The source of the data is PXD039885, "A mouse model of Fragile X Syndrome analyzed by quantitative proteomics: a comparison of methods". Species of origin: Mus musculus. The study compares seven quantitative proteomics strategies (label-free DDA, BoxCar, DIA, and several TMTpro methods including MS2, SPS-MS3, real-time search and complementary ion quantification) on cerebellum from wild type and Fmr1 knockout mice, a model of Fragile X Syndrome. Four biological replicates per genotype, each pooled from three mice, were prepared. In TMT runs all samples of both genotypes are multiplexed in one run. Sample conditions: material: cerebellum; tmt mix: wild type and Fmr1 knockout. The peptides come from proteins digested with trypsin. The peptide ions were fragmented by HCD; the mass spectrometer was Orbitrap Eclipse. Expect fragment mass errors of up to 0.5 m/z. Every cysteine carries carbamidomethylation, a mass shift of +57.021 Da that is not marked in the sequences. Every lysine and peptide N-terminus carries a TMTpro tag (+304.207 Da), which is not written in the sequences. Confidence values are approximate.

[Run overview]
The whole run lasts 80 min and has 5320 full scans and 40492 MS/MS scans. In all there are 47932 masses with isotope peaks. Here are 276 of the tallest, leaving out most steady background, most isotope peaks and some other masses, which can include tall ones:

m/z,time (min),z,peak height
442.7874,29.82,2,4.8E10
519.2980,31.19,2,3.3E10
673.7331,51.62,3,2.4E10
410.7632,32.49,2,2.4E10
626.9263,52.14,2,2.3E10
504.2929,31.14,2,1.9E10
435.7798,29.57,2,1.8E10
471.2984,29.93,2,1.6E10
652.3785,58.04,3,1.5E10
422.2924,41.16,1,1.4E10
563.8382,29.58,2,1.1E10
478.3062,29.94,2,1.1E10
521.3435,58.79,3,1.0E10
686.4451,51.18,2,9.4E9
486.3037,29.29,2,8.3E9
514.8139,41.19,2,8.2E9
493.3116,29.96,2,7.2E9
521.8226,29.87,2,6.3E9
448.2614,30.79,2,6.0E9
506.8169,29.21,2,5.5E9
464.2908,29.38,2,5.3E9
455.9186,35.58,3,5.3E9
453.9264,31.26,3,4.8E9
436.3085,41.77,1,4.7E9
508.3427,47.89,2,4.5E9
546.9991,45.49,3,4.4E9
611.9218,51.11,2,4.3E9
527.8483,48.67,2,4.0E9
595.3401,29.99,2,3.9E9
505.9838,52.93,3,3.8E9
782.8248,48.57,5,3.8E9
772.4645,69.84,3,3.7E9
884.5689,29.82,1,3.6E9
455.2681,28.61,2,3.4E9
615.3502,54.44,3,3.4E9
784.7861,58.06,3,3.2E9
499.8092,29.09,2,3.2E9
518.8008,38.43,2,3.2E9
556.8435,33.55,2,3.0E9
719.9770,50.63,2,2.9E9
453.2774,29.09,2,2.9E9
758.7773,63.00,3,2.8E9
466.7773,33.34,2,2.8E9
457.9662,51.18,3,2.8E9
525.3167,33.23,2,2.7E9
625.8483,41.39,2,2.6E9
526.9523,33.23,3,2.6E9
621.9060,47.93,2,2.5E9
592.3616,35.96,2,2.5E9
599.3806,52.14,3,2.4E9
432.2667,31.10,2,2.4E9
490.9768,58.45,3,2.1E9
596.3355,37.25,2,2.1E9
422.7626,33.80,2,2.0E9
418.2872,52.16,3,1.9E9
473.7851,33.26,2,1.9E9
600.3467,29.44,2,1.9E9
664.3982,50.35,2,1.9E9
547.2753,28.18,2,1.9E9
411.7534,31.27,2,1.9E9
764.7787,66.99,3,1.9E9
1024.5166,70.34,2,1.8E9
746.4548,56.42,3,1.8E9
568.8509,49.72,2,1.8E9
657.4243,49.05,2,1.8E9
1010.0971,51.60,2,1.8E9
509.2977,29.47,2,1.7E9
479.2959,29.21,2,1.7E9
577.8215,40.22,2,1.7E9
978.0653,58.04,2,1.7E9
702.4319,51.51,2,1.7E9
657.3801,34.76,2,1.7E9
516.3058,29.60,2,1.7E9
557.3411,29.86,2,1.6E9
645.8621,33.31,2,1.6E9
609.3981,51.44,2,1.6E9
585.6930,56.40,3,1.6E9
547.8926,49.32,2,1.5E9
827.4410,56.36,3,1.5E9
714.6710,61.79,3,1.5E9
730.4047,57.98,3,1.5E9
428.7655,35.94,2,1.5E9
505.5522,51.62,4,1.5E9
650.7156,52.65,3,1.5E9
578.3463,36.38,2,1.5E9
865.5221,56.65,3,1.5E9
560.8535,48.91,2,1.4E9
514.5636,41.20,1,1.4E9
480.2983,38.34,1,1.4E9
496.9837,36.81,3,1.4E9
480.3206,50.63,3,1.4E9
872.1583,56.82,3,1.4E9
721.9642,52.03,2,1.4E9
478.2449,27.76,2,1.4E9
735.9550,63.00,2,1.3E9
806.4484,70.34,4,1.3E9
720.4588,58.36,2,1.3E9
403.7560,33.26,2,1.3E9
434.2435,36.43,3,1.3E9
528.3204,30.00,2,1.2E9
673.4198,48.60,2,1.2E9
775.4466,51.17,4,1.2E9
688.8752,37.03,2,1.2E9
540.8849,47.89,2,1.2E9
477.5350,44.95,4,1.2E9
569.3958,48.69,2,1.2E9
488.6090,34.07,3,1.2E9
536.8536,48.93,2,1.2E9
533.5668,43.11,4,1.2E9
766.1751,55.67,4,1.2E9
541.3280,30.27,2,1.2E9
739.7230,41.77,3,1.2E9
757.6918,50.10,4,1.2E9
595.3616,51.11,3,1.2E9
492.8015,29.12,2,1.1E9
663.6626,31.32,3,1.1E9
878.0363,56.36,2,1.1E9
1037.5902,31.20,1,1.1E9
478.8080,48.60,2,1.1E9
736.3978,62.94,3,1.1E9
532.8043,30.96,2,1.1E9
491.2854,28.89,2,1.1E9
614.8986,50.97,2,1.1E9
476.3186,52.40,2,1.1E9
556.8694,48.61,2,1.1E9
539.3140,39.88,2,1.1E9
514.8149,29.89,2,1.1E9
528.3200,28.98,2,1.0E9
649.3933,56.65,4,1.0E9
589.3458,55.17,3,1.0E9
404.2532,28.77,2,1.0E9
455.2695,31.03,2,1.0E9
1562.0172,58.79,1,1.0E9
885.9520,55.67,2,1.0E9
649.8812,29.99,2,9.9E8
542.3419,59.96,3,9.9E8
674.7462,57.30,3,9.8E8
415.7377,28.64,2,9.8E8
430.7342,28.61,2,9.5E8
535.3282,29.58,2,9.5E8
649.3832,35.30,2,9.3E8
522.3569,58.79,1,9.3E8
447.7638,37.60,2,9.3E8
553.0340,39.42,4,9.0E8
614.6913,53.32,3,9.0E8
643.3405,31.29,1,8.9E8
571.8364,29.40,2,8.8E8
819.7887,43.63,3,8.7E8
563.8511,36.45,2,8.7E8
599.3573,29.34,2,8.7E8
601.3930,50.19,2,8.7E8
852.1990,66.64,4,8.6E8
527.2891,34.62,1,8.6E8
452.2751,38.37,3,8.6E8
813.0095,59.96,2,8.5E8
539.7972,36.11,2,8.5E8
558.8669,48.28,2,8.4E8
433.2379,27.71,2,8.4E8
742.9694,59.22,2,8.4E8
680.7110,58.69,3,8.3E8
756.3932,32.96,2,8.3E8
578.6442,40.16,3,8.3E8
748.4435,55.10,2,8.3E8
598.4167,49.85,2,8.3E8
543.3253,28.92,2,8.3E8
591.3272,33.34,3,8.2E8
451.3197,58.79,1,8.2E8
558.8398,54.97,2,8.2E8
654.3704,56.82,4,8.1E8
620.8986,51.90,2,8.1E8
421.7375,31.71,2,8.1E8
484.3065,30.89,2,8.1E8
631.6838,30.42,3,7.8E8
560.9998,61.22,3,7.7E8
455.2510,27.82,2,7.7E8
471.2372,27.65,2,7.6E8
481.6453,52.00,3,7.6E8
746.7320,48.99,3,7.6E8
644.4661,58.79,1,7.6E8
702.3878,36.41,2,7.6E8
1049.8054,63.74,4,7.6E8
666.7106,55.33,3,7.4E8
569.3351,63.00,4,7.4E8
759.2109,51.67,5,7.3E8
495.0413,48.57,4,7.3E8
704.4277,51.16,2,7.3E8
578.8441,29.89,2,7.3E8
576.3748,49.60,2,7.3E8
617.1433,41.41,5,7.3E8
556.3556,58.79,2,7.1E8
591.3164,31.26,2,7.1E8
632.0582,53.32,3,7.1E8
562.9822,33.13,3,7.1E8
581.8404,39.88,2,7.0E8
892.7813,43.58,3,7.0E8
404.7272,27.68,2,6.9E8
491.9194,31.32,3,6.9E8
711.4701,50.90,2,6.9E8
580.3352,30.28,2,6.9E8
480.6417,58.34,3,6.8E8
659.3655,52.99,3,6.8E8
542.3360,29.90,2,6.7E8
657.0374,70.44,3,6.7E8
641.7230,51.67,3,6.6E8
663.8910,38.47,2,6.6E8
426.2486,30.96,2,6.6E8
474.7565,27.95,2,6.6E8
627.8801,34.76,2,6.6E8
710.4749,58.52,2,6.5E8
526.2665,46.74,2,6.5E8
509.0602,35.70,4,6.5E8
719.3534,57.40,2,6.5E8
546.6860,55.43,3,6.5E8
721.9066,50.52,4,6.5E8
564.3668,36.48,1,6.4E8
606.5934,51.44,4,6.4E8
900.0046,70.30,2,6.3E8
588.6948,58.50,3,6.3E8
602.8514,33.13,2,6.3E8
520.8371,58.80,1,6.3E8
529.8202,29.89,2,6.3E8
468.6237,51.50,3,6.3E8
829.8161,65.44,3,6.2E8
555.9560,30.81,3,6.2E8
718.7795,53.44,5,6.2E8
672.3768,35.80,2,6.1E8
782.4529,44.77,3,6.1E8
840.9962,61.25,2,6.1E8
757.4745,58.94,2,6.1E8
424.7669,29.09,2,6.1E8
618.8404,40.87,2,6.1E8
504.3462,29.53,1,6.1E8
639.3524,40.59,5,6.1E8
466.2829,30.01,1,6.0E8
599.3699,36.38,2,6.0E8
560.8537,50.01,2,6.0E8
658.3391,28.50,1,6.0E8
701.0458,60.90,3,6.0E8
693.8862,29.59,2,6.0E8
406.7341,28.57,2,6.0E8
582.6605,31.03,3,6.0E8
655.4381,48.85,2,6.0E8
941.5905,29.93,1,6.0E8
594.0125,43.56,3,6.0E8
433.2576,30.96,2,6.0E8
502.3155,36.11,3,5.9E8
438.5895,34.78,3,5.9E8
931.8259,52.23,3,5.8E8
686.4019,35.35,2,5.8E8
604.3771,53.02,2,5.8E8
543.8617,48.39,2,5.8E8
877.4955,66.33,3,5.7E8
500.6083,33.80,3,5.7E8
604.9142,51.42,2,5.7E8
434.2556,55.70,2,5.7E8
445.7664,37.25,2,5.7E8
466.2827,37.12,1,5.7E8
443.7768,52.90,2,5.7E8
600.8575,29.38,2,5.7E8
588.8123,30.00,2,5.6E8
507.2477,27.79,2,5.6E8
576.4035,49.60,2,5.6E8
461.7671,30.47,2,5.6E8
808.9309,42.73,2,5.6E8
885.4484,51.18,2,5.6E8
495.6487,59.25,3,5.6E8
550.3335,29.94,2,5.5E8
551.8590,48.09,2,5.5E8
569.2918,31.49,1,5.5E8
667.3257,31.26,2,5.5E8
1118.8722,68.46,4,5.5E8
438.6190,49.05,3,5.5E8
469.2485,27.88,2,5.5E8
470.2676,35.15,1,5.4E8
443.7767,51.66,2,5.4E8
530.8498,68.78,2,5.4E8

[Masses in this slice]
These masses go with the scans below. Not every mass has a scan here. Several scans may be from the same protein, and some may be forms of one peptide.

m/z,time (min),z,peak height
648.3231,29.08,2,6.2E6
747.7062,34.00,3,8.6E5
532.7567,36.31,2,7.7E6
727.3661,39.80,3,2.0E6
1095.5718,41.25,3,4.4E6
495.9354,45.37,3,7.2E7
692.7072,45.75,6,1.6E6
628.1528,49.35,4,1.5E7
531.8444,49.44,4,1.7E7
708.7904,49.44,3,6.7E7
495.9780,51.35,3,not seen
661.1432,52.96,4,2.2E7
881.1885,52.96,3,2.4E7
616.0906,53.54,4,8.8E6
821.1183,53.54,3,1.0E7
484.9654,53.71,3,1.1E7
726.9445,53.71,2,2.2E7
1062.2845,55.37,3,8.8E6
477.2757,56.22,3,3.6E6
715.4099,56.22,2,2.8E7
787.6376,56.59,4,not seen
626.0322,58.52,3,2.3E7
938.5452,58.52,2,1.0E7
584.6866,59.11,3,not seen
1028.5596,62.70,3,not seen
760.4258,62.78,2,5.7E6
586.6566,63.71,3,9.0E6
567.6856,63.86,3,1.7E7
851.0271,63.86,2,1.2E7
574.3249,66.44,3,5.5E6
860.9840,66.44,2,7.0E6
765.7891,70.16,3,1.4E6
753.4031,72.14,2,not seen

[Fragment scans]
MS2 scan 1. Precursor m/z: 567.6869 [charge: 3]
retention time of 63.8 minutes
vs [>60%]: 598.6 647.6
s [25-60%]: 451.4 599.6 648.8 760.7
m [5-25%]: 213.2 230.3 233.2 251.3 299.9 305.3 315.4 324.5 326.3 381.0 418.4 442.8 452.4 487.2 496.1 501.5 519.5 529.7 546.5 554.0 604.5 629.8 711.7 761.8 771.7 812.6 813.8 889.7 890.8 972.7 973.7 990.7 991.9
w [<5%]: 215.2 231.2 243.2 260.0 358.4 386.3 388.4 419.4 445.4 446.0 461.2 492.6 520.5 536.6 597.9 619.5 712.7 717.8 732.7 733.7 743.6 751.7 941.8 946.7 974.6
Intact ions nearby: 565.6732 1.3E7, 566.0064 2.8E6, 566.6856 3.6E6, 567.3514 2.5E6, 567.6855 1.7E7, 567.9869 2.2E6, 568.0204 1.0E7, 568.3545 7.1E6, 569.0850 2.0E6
Proposed peptides: {"LTQIETLFK": 0.99}
Source protein: Creatine kinase B-type (Ckb, Q04447)
Fragment matches: 299.9 -> y2++ | 381.0 -> b4++ | 418.4 -> b1 | 419.4 -> b1 13C | 445.4 -> b5++ | 451.4 -> y1 | 452.4 -> y1 13C | 487.2 -> b6-H2O++ | 496.1 -> b6++ | 501.5 -> b2-H2O | 519.5 -> b2 | 520.5 -> b2 13C | 598.6 -> y2 | 599.6 -> y2 13C | 619.5 -> a3 | 647.6 -> b3 | 648.8 -> b3 13C | 711.7 -> y3 | 712.7 -> y3 13C | 743.6 -> b4-NH3 | 760.7 -> b4 | 761.8 -> b4 13C | 812.6 -> y4 | 813.8 -> y4 13C | 889.7 -> b5 | 890.8 -> b5 13C | 941.8 -> y5 | 972.7 -> b6-H2O | 973.7 -> b6-H2O 13C | 990.7 -> b6 | 991.9 -> b6 13C

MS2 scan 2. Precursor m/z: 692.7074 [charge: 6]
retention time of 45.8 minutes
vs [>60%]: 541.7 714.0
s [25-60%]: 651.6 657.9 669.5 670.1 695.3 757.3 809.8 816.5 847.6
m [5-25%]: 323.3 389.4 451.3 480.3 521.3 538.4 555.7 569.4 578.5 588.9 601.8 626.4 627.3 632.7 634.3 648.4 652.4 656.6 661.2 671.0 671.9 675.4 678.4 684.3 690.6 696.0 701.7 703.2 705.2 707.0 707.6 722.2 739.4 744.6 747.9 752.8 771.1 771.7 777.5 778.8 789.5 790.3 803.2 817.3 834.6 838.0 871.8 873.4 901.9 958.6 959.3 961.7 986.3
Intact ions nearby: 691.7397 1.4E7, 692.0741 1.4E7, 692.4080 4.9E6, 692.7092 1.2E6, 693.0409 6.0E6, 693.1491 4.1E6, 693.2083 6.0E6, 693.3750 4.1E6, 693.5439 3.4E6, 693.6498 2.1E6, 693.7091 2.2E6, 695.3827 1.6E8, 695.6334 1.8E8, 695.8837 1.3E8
Proposed peptides: {"FRSQNGSLGSSVMAAVGPPRSEGPHHITSTPGVPK": 0.90}
Source protein: Signal-induced proliferation-associated 1-like protein 1 (Sipa1l1, Q8C0T5)
Fragment matches: 451.3 -> y1 | 541.7 -> b7++ | 626.4 -> b9++ | 670.1 -> b10++

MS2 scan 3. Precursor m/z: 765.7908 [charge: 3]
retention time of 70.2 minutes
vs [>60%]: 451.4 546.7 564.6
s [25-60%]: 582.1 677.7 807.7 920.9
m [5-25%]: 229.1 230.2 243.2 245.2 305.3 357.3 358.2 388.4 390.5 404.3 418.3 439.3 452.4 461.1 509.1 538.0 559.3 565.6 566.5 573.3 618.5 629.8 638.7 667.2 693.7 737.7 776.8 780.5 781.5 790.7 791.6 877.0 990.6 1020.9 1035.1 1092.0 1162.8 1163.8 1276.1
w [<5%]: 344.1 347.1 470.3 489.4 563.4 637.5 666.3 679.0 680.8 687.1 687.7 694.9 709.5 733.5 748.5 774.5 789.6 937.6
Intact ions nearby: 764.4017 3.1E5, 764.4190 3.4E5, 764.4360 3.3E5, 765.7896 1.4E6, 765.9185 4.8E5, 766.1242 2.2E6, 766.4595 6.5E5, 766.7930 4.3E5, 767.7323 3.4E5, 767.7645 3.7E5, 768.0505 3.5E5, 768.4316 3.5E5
Proposed peptides: {"IFQNLNGALDEVILK": 0.99}
Source protein: Multifunctional procollagen lysine hydroxylase and glycosyltransferase LH3 (Plod3, Q9R0E1)
Fragment matches: 390.5 -> a1 | 418.3 -> b1 | 451.4 -> y1 | 452.4 -> y1 13C | 461.1 -> b5++ | 546.7 -> b7++ | 564.6 -> y2 | 573.3 -> b8-H2O++ | 582.1 -> b8++ | 638.7 -> b9++ | 677.7 -> y3 | 687.1 -> b10-H2O++ | 693.7 -> b3 | 776.8 -> y4 | 789.6 -> b4-H2O | 790.7 -> b4-NH3 | 807.7 -> b4 | 920.9 -> b5 | 1020.9 -> y6 | 1092.0 -> b7 | 1162.8 -> b8 | 1163.8 -> b8 13C | 1276.1 -> b9

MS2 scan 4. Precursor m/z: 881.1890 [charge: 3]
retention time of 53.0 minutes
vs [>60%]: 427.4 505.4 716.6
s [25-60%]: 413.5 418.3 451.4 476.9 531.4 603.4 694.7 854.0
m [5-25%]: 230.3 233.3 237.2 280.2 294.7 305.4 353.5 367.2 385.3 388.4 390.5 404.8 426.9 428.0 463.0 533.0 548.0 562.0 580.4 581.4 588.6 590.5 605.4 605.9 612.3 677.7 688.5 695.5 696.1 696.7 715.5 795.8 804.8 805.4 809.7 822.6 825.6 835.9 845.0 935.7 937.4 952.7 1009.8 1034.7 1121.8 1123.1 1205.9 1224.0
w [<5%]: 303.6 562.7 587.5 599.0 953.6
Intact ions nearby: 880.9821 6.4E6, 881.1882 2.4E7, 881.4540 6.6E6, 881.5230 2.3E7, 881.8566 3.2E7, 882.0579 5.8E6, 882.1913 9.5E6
Proposed peptides: {"LIGQHVGLTPSISVLQNEK": 0.99}
Source protein: Transient receptor potential cation channel subfamily M member 3 (Trpm3, J9SQF3)
Fragment matches: 390.5 -> a1 | 418.3 -> b1 | 427.4 -> b5++ | 451.4 -> y1 | 476.9 -> b6++ | 505.4 -> b7++ | 531.4 -> b2 | 580.4 -> y2 | 581.4 -> y2 13C | 588.6 -> b3 | 603.4 -> b9-H2O++ | 688.5 -> a4 | 694.7 -> y3 | 695.5 -> y3 13C | 716.6 -> b4 | 795.8 -> b13-H2O++ | 804.8 -> b13++ | 822.6 -> y4 | 825.6 -> a5 | 854.0 -> b14++ | 935.7 -> y5 | 952.7 -> b6 | 953.6 -> b6 13C | 1009.8 -> b7 | 1034.7 -> y6 | 1121.8 -> y7 | 1205.9 -> b9-H2O | 1224.0 -> b9

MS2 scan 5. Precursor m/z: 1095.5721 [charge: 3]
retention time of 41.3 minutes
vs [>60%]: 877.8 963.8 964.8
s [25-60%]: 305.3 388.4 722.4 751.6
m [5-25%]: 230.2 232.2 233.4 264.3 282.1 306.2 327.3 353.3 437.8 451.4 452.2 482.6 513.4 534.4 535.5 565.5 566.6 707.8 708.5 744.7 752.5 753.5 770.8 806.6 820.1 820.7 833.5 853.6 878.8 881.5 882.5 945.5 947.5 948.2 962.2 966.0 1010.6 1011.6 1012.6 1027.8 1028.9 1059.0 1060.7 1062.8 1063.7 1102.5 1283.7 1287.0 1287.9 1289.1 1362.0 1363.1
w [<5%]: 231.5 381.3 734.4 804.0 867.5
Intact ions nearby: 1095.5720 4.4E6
Proposed peptides: {"GGDMSEEKPVDPAPTTVPDGENK picked at isotope +2": 0.99}
Source protein: Thioredoxin-related transmembrane protein 2 (Tmx2, Q9D710)
Fragment matches: 451.4 -> y1 | 482.6 -> y6++ | 534.4 -> b3 | 535.5 -> b3 13C | 565.5 -> y2 | 566.6 -> y2 13C | 751.6 -> y4 | 770.8 -> b9++ | 820.1 -> b10++ | 853.6 -> a6 | 877.8 -> b11++ | 881.5 -> b6 | 882.5 -> b6 13C | 963.8 -> y6 | 964.8 -> y6 13C | 1010.6 -> b7 | 1011.6 -> b7 13C | 1060.7 -> b15++ | 1062.8 -> y7 | 1063.7 -> y7 13C | 1362.0 -> y10 | 1363.1 -> y10 13C

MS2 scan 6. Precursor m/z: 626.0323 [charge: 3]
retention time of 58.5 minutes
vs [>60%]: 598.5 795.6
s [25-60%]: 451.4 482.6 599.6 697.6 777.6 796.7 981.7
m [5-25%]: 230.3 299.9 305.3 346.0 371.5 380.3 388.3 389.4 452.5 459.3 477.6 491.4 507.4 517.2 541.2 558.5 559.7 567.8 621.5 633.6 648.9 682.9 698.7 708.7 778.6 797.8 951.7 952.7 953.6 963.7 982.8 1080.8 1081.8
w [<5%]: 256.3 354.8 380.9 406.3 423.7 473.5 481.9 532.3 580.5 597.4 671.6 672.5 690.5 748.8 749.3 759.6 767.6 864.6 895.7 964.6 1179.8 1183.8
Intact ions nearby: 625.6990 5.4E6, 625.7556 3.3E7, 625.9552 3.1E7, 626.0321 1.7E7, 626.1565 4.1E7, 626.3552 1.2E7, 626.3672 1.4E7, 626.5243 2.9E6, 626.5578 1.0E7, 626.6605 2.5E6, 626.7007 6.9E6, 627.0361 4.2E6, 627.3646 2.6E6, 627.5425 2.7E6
Proposed peptides: {"TTNSSWVVVFK": 0.99}
Source protein: Phosphatidylinositol-binding clathrin assembly protein (Picalm, Q7M6Y3)
Fragment matches: 299.9 -> y2++ | 389.4 -> b5-H2O++ | 406.3 -> b1 | 451.4 -> y1 | 452.5 -> y1 13C | 482.6 -> b6-H2O++ | 491.4 -> b6++ | 507.4 -> b2 | 541.2 -> b7++ | 580.5 -> y2-H2O | 598.5 -> y2 | 599.6 -> y2 13C | 621.5 -> b3 | 690.5 -> b4-H2O | 697.6 -> y3 | 698.7 -> y3 13C | 708.7 -> b4 | 777.6 -> b5-H2O | 795.6 -> b5 | 796.7 -> y4 | 797.8 -> y4 13C | 895.7 -> y5 | 963.7 -> b6-H2O | 981.7 -> b6 | 982.8 -> b6 13C | 1080.8 -> b7 | 1179.8 -> b8

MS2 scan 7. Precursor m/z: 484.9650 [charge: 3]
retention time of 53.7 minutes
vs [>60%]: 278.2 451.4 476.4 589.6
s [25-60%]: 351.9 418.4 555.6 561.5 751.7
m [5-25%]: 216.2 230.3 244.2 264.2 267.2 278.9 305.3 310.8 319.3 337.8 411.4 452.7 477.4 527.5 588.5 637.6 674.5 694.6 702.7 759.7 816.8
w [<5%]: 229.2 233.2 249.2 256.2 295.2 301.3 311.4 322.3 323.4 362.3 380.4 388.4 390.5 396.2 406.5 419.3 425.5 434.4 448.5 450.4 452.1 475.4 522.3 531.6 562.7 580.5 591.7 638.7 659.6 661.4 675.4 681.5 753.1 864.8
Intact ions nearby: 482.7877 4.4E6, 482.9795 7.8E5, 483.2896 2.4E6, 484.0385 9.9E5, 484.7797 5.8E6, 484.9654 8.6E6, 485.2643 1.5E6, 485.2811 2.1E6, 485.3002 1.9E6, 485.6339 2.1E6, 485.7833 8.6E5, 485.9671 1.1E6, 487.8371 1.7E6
Proposed peptides: {"GNLLGGWK": 0.99}
Source protein: Cerebellin-3 (Cbln3, Q9JHG0)
Fragment matches: 351.9 -> b4++ | 448.5 -> a2 | 451.4 -> y1 | 476.4 -> b2 | 477.4 -> b2 13C | 561.5 -> a3 | 589.6 -> b3 | 637.6 -> y2 | 638.7 -> y2 13C | 694.6 -> y3 | 702.7 -> b4 | 751.7 -> y4 | 759.7 -> b5 | 816.8 -> b6

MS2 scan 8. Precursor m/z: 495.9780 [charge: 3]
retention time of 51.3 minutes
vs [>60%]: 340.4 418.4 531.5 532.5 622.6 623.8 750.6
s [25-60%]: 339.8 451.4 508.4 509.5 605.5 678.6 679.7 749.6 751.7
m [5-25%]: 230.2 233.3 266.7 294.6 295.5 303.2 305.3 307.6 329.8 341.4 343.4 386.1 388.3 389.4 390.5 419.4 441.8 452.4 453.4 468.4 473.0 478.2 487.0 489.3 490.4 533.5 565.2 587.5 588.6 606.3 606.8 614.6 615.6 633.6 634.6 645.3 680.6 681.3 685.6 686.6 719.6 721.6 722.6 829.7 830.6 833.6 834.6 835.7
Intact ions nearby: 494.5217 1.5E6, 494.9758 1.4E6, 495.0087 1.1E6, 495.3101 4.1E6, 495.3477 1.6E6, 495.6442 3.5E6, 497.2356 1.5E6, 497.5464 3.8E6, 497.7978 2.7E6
Proposed peptides: {"LLFEVEK": 0.25, "anything else": 0.75}
Source protein: dTDP-D-glucose 4,6-dehydratase (Tgds, Q8VDR7), if the peptide is right
Fragment matches: 390.5 -> a1 | 418.4 -> b1 | 419.4 -> b1 13C | 451.4 -> y1 | 490.4 -> precursor-H2O+++ | 531.5 -> b2 | 678.6 -> b3 | 679.7 -> y3 | 680.6 -> y3 13C

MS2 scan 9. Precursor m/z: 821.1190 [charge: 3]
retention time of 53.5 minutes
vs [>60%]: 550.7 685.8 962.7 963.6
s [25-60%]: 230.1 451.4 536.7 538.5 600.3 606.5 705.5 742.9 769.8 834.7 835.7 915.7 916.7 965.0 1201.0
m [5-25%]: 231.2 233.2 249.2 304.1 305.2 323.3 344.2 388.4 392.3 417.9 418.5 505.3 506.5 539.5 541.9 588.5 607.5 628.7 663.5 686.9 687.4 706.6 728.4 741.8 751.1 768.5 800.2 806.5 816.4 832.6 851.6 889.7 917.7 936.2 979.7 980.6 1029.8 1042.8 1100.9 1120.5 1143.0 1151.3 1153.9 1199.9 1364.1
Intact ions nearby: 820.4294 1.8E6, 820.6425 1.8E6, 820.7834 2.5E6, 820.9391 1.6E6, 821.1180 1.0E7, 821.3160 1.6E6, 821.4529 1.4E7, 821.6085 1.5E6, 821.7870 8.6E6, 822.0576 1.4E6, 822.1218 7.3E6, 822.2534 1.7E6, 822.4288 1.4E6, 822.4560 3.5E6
Proposed peptides: {"SITVEQHVGNIFM[Oxidation]FSK": 0.99}
Source protein: Thioredoxin-related transmembrane protein 2 (Tmx2, Q9D710)
Fragment matches: 392.3 -> b1 | 451.4 -> y1 | 538.5 -> y2 | 539.5 -> y2 13C | 550.7 -> b7++ | 588.5 -> b3-H2O | 600.3 -> b8++ | 606.5 -> b3 | 628.7 -> b9++ | 685.8 -> b10++ or y3 | 705.5 -> b4 | 706.6 -> b4 13C | 832.6 -> y4 | 834.7 -> b5 | 835.7 -> b5 13C | 962.7 -> b6 or b14++ | 979.7 -> y5

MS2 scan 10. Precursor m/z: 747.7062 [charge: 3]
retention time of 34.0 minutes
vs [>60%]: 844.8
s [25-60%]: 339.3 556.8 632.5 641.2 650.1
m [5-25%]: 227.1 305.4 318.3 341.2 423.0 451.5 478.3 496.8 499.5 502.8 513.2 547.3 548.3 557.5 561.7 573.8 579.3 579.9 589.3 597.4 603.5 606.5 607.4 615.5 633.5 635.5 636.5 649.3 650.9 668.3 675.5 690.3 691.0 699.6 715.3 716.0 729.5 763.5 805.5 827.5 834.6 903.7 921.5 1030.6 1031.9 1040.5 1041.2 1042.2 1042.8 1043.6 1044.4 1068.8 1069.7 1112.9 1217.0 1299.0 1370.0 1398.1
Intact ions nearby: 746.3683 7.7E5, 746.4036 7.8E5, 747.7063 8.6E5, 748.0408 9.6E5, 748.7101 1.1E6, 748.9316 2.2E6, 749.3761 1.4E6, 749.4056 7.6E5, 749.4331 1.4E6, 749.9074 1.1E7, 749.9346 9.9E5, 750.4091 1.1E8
Proposed peptides: {"RTDYNASVSVPDSSGPER": 0.75, "anything else": 0.25}
Source protein: Heterogeneous nuclear ribonucleoprotein K (Hnrnpk, P61979), if the peptide is right
Fragment matches: 339.3 -> b3++ | 423.0 -> y8++ | 606.5 -> b8++ | 615.5 -> y6-NH3 | 632.5 -> y6 | 633.5 -> y6 13C | 635.5 -> y13-H2O++ | 641.2 -> b9-H2O++ | 650.1 -> b9++ | 699.6 -> b10++ | 729.5 -> y7-H2O | 805.5 -> b12++ | 827.5 -> y8-NH3 | 844.8 -> y8 | 1030.6 -> y10 | 1112.9 -> b7 | 1299.0 -> b9 | 1398.1 -> b10

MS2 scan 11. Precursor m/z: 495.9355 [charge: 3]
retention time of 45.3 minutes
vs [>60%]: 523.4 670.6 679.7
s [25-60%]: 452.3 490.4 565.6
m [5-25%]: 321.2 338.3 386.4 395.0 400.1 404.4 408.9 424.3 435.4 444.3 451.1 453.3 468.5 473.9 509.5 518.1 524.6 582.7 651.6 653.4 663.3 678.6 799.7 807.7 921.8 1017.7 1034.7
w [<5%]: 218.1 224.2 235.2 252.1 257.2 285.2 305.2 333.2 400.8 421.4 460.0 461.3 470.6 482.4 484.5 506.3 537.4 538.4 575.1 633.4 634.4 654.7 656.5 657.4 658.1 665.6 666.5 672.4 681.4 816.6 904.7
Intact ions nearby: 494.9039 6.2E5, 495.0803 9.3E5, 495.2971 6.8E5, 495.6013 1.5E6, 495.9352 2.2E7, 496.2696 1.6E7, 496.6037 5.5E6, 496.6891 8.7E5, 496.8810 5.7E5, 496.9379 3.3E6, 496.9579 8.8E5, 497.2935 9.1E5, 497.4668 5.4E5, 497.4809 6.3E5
Proposed peptides: {"FLNHFANYR": 0.99}
Source protein: NADH dehydrogenase [ubiquinone] 1 alpha subcomplex subunit 9, mitochondrial (Ndufa9, Q9DC69)
Fragment matches: 338.3 -> y2 | 400.1 -> b4-H2O++ | 404.4 -> y6++ | 408.9 -> b4++ | 435.4 -> y3-NH3 | 452.3 -> y3 | 453.3 -> y3 13C | 490.4 -> precursor-H2O+++ | 523.4 -> y4 | 524.6 -> y4 13C | 565.6 -> b2 | 575.1 -> b7++ | 651.6 -> a3 | 656.5 -> b8++ | 670.6 -> y5 | 679.7 -> b3 | 799.7 -> b4-NH3 | 807.7 -> y6 | 816.6 -> b4 | 921.8 -> y7

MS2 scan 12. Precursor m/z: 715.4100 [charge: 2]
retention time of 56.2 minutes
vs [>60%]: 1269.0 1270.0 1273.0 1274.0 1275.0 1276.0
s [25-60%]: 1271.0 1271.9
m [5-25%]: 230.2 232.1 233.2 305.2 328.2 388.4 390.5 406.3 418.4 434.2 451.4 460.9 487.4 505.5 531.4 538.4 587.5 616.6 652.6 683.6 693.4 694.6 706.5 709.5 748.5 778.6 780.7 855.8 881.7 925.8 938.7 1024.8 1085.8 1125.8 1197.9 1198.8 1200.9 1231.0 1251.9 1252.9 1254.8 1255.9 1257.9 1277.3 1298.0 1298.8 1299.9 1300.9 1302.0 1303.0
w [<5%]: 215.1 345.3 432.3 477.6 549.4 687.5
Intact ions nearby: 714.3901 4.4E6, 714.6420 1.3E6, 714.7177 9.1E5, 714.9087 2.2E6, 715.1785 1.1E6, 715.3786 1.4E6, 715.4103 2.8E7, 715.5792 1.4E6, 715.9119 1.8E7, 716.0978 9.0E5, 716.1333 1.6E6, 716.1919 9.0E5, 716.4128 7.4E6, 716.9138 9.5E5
Proposed peptides: {"TVFGATGFLGR": 0.99}
Source protein: NADH dehydrogenase [ubiquinone] 1 alpha subcomplex subunit 9, mitochondrial (Ndufa9, Q9DC69)
Fragment matches: 345.3 -> y3 | 477.6 -> a2 | 487.4 -> b2-H2O | 505.5 -> b2 | 531.4 -> y5-H2O | 549.4 -> y5 | 652.6 -> b3 | 706.5 -> precursor-H2O++ | 709.5 -> b4 | 778.6 -> y8 | 780.7 -> b5 | 881.7 -> b6 | 925.8 -> y9 | 938.7 -> b7 | 1024.8 -> y10 | 1085.8 -> b8 | 1198.8 -> b9 | 1255.9 -> b10

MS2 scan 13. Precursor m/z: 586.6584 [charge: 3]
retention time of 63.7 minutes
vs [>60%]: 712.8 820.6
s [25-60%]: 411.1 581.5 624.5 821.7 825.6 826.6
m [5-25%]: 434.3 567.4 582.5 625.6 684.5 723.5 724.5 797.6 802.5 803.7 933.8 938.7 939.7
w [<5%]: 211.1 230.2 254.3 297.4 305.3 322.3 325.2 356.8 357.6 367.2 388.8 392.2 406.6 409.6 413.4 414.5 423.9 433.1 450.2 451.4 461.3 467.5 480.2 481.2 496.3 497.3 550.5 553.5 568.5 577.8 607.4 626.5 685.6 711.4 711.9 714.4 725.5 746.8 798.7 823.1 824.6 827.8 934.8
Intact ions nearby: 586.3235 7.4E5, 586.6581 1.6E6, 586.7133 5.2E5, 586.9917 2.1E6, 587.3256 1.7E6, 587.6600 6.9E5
Proposed peptides: {"EFMILPVGASSFR": 0.99}
Source protein: Alpha-enolase (Eno1, P17182)
Fragment matches: 305.3 -> y2-NH3 | 411.1 -> y8++ | 434.3 -> b1 | 467.5 -> y9++ | 496.3 -> y4 | 497.3 -> y4 13C | 553.5 -> a2 | 567.4 -> y5 | 568.5 -> y5 13C | 581.5 -> b2 | 582.5 -> b2 13C | 624.5 -> y6 | 625.6 -> y6 13C | 684.5 -> a3 | 723.5 -> y7 | 724.5 -> y7 13C | 797.6 -> a4 | 802.5 -> y8-H2O | 820.6 -> y8 | 821.7 -> y8 13C | 825.6 -> b4 | 826.6 -> b4 13C | 933.8 -> y9 | 934.8 -> y9 13C | 938.7 -> b5 | 939.7 -> b5 13C

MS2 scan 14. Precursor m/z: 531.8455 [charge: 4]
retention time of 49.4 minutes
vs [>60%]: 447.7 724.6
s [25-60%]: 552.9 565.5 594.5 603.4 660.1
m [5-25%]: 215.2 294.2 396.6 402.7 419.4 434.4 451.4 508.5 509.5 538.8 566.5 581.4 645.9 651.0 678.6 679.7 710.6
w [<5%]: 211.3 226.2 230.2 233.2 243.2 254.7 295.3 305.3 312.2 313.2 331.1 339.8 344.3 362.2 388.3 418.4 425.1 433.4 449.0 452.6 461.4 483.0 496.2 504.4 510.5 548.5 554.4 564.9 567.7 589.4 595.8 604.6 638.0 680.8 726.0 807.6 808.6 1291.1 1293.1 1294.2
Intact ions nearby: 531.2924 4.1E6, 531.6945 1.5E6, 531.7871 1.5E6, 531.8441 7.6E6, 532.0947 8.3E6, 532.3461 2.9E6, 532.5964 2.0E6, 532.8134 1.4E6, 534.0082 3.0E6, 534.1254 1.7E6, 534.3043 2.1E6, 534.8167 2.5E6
Proposed peptides: {"GVKPITLELGGK": 0.99}
Source protein: 4-trimethylaminobutyraldehyde dehydrogenase (Aldh9a1, Q9JLJ2)
Fragment matches: 226.2 -> y1++ | 362.2 -> b1 | 434.4 -> y1-NH3 | 447.7 -> b3++ | 451.4 -> y1 | 461.4 -> b2 | 508.5 -> y2 | 509.5 -> y2 13C | 548.5 -> y3-NH3 | 565.5 -> y3 | 566.5 -> y3 13C | 678.6 -> y4 | 807.6 -> y5

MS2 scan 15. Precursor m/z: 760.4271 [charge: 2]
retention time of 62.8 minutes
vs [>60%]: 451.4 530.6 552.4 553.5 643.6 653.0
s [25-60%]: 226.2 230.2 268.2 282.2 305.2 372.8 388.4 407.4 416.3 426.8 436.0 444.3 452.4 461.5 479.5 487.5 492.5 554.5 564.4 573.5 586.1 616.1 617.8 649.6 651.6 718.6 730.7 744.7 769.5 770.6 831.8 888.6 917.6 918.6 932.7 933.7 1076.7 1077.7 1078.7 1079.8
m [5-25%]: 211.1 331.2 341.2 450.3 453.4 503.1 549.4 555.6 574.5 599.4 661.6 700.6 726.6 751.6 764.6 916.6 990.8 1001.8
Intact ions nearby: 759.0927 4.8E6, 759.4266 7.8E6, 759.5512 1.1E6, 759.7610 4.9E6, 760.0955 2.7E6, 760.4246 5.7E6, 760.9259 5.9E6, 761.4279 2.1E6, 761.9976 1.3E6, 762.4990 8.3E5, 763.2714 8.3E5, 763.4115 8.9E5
Proposed peptides: unknown

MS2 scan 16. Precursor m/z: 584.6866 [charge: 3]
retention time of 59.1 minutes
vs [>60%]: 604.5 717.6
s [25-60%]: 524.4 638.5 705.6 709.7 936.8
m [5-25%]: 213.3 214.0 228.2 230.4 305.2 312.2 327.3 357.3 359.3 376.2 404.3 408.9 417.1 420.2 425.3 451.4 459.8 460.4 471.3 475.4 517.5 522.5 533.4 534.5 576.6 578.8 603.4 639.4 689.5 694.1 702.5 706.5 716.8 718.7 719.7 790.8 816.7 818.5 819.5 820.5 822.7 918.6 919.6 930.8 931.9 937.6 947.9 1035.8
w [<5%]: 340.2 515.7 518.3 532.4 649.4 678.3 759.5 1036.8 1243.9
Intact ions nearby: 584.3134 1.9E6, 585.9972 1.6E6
Proposed peptides: {"DIALVNLANVLHR": 0.99}
Source protein: Tetratricopeptide repeat protein 17 (Ttc17, E9PVB5)
Fragment matches: 213.3 -> y3++ | 312.2 -> y2 | 359.3 -> b4++ | 408.9 -> b5++ | 420.2 -> b1 | 425.3 -> y3 | 522.5 -> b7++ | 524.4 -> y4 | 533.4 -> b2 | 576.6 -> a3 | 578.8 -> precursor-H2O+++ | 604.5 -> b3 | 638.5 -> y5 | 639.4 -> y5 13C | 689.5 -> a4 | 709.7 -> y6 | 717.6 -> b4 | 718.7 -> b4 13C | 816.7 -> b5 | 822.7 -> y7 | 930.8 -> b6 | 931.9 -> b6 13C | 936.8 -> y8 | 1035.8 -> y9 | 1036.8 -> y9 13C

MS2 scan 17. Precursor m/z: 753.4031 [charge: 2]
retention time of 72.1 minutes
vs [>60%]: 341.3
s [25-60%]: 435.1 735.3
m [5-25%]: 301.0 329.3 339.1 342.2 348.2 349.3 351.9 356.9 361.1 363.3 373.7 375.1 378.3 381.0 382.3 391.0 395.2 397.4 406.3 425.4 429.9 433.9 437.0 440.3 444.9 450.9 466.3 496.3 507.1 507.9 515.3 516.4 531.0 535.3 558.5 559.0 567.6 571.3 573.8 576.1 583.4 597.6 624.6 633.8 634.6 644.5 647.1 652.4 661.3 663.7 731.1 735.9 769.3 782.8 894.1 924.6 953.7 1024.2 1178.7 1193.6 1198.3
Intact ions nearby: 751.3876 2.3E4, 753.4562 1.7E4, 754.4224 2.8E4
Proposed peptides: no reliable match

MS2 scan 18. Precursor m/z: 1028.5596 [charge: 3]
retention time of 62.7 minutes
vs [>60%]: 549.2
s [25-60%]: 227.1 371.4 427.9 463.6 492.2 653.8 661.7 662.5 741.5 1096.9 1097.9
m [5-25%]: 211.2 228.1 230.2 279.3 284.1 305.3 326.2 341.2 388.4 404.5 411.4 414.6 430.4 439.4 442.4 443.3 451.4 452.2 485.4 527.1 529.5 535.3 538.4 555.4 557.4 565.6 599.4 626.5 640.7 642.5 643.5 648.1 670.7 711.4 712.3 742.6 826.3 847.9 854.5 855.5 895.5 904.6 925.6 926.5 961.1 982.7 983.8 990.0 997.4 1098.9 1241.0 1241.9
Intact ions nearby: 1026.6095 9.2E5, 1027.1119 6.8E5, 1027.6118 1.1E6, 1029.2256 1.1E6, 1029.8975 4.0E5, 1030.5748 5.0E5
Proposed peptides: {"HIADLAGNPEVILPVPAFNVINGGSHAG": 0.99}
Source protein: Alpha-enolase (Eno1, P17182)
Fragment matches: 284.1 -> y3 | 371.4 -> y4 | 427.9 -> b5++ | 442.4 -> b1 | 463.6 -> b6++ or y10++ | 485.4 -> y6 | 492.2 -> b7++ | 549.2 -> b8++ | 555.4 -> b2 | 599.4 -> y7 | 626.5 -> b3 | 670.7 -> y14++ | 712.3 -> y8 | 741.5 -> b4 | 742.6 -> b4 13C | 854.5 -> b5 | 855.5 -> b5 13C | 925.6 -> y10 or b6 | 982.7 -> b7 | 1096.9 -> b8

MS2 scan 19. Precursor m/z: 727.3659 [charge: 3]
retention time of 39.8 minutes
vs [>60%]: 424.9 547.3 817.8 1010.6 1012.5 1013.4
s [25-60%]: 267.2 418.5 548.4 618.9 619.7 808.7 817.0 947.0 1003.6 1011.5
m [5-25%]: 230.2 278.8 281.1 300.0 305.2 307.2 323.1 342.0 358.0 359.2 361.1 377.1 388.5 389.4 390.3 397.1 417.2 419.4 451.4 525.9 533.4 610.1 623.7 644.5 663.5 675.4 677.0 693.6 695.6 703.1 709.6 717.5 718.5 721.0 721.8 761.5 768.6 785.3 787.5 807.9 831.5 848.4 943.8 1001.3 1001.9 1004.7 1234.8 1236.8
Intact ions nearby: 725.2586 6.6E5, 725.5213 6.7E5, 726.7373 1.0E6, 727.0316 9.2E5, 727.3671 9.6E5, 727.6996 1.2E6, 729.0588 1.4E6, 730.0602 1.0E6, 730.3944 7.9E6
Proposed peptides: not identified

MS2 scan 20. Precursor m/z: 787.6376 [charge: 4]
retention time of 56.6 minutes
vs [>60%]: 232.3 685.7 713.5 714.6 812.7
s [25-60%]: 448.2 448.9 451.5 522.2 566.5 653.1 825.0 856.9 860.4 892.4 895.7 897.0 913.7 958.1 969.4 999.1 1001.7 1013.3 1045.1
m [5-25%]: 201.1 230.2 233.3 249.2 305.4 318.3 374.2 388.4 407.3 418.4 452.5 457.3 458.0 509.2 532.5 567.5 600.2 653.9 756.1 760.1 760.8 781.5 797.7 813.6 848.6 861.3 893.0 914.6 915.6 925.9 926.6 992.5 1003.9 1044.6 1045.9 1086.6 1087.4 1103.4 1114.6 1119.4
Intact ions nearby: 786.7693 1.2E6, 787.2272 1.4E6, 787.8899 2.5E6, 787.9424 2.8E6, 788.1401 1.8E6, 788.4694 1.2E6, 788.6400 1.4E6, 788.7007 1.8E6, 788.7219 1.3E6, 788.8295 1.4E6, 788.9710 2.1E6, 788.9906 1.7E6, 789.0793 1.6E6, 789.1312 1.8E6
Proposed peptides: not identified

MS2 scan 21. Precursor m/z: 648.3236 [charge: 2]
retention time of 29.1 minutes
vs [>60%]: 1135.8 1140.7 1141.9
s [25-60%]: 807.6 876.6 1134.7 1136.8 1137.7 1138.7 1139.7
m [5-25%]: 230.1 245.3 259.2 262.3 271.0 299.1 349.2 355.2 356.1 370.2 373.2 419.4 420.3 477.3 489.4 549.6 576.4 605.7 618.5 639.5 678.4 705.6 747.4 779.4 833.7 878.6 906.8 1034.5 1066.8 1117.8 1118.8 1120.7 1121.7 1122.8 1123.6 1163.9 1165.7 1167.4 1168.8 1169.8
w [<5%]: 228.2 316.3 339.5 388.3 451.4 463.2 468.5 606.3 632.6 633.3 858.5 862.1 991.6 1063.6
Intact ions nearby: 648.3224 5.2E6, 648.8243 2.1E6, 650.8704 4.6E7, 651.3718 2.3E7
Proposed peptides: {"DEEEVQSR": 0.99}
Source protein: Transient receptor potential cation channel subfamily M member 3 (Trpm3, J9SQF3)
Fragment matches: 245.3 -> y2-NH3 or y4++ | 262.3 -> y2 | 373.2 -> y3-NH3 | 420.3 -> b1 | 489.4 -> y4 | 549.6 -> b2 | 618.5 -> y5 | 639.5 -> precursor-H2O++ | 678.4 -> b3 | 747.4 -> y6 | 779.4 -> a4 | 807.6 -> b4 | 858.5 -> y7-H2O | 876.6 -> y7 | 878.6 -> a5 | 906.8 -> b5 | 1034.5 -> b6 | 1121.7 -> b7

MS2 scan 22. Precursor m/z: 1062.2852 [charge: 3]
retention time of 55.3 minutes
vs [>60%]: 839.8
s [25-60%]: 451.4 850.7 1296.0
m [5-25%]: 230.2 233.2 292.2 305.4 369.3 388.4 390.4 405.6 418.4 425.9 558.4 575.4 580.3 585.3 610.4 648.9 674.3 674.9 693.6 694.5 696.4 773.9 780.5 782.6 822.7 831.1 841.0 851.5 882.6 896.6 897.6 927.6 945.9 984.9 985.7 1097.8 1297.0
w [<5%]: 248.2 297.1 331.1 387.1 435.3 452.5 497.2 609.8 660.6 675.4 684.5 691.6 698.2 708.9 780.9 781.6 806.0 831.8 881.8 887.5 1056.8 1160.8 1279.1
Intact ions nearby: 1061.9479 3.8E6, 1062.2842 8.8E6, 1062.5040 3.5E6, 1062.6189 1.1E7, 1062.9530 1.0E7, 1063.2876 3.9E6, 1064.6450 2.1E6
Proposed peptides: {"LKPSNAQSQDIVPTIGFSIEK": 0.99}
Source protein: ADP-ribosylation factor-like protein 6 (Arl6, O88848)
Fragment matches: 390.4 -> a1 | 418.4 -> b1 | 425.9 -> b2++ | 451.4 -> y1 | 452.5 -> y1 13C | 580.3 -> y2 | 610.4 -> b6++ | 674.9 -> b7++ | 693.6 -> y3 | 698.2 -> y10++ | 780.5 -> y4 | 822.7 -> a2 | 839.8 -> b10++ | 850.7 -> b2 | 851.5 -> b2 13C | 927.6 -> y5 | 945.9 -> b12++ | 984.9 -> y6 | 1097.8 -> y7 | 1296.0 -> y9 | 1297.0 -> y9 13C

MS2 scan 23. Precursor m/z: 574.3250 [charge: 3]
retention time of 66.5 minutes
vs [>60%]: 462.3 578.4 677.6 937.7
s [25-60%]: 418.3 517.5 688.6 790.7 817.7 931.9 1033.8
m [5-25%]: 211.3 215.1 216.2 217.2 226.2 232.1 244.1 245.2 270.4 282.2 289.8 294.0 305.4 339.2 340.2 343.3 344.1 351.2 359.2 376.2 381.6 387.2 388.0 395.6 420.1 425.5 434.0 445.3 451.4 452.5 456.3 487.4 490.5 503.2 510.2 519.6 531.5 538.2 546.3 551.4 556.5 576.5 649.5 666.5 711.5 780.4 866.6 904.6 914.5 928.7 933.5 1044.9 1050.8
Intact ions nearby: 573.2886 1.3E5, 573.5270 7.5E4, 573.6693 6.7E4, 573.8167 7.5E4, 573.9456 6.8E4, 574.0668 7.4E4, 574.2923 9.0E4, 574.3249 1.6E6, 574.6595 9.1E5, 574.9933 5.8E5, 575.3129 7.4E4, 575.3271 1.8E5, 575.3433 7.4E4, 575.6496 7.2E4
Proposed peptides: {"LCVLNEILGTER": 0.99}
Source protein: Phosphatidylinositol 3,4,5-trisphosphate-dependent Rac exchanger 1 protein (Prex1, Q69ZK0)
Fragment matches: 418.3 -> b1 | 445.3 -> y4-NH3 | 462.3 -> y4 | 517.5 -> b6++ | 578.4 -> b2 | 649.5 -> a3 | 677.6 -> b3 | 688.6 -> y6 | 790.7 -> b4 | 817.7 -> y7 | 904.6 -> b5 | 931.9 -> y8 | 1033.8 -> b6 | 1044.9 -> y9

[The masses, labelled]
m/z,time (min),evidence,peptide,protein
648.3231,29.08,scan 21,DEEEVQSR,Trpm3
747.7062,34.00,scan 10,RTDYNASVSVPDSSGPER (uncertain),"Hnrnpk, if the peptide is right"
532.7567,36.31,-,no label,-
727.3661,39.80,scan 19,no label,-
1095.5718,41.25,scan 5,GGDMSEEKPVDPAPTTVPDGENK picked at isotope +2,Tmx2
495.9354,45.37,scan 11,FLNHFANYR,Ndufa9
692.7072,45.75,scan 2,FRSQNGSLGSSVMAAVGPPRSEGPHHITSTPGVPK,Sipa1l1
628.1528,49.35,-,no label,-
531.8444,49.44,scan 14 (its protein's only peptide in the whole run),GVKPITLELGGK,Aldh9a1 (rests on one peptide)
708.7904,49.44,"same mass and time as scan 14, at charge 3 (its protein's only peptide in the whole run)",GVKPITLELGGK,Aldh9a1 (rests on one peptide)
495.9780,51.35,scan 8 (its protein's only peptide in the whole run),LLFEVEK (only a guess),"Tgds, if the peptide is right (rests on one peptide)"
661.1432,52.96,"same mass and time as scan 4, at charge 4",LIGQHVGLTPSISVLQNEK,Trpm3
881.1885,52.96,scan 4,LIGQHVGLTPSISVLQNEK,Trpm3
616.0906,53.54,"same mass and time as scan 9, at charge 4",SITVEQHVGNIFM[Oxidation]FSK,Tmx2
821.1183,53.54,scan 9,SITVEQHVGNIFM[Oxidation]FSK,Tmx2
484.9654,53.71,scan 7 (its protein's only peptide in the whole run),GNLLGGWK,Cbln3 (rests on one peptide)
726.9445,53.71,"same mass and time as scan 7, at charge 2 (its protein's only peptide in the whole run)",GNLLGGWK,Cbln3 (rests on one peptide)
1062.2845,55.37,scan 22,LKPSNAQSQDIVPTIGFSIEK,Arl6
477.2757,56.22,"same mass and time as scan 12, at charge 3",TVFGATGFLGR,Ndufa9
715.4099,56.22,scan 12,TVFGATGFLGR,Ndufa9
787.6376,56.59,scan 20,no label,-
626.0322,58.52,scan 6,TTNSSWVVVFK,Picalm
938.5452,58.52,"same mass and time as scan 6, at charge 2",TTNSSWVVVFK,Picalm
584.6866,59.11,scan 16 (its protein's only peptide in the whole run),DIALVNLANVLHR,Ttc17 (rests on one peptide)
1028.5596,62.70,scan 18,HIADLAGNPEVILPVPAFNVINGGSHAG,Eno1
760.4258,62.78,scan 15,no label,-
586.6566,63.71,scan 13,EFMILPVGASSFR,Eno1
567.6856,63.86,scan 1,LTQIETLFK,Ckb
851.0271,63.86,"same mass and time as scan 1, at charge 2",LTQIETLFK,Ckb
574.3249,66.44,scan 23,LCVLNEILGTER,Prex1
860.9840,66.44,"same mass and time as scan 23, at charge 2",LCVLNEILGTER,Prex1
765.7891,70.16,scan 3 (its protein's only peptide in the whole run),IFQNLNGALDEVILK,Plod3 (rests on one peptide)
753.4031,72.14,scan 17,no label,-

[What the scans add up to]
- Scans 4 and 21: 2 peptides of Transient receptor potential cation channel subfamily M member 3 (Trpm3, J9SQF3). These scans cover residues 92-110 and 870-877 of its 1732 residues.
- Scans 5 and 9: 2 peptides of Thioredoxin-related transmembrane protein 2 (Tmx2, Q9D710). These scans cover residues 83-98 and 270-292 of its 295 residues.
- Scans 11 and 12: 2 peptides of NADH dehydrogenase [ubiquinone] 1 alpha subcomplex subunit 9, mitochondrial (Ndufa9, Q9DC69). These scans cover residues 57-67 and 213-221 of its 377 residues.
- Scans 13 and 18: 2 peptides of Alpha-enolase (Eno1, P17182). These scans cover residues 133-160 and 167-179 of its 434 residues.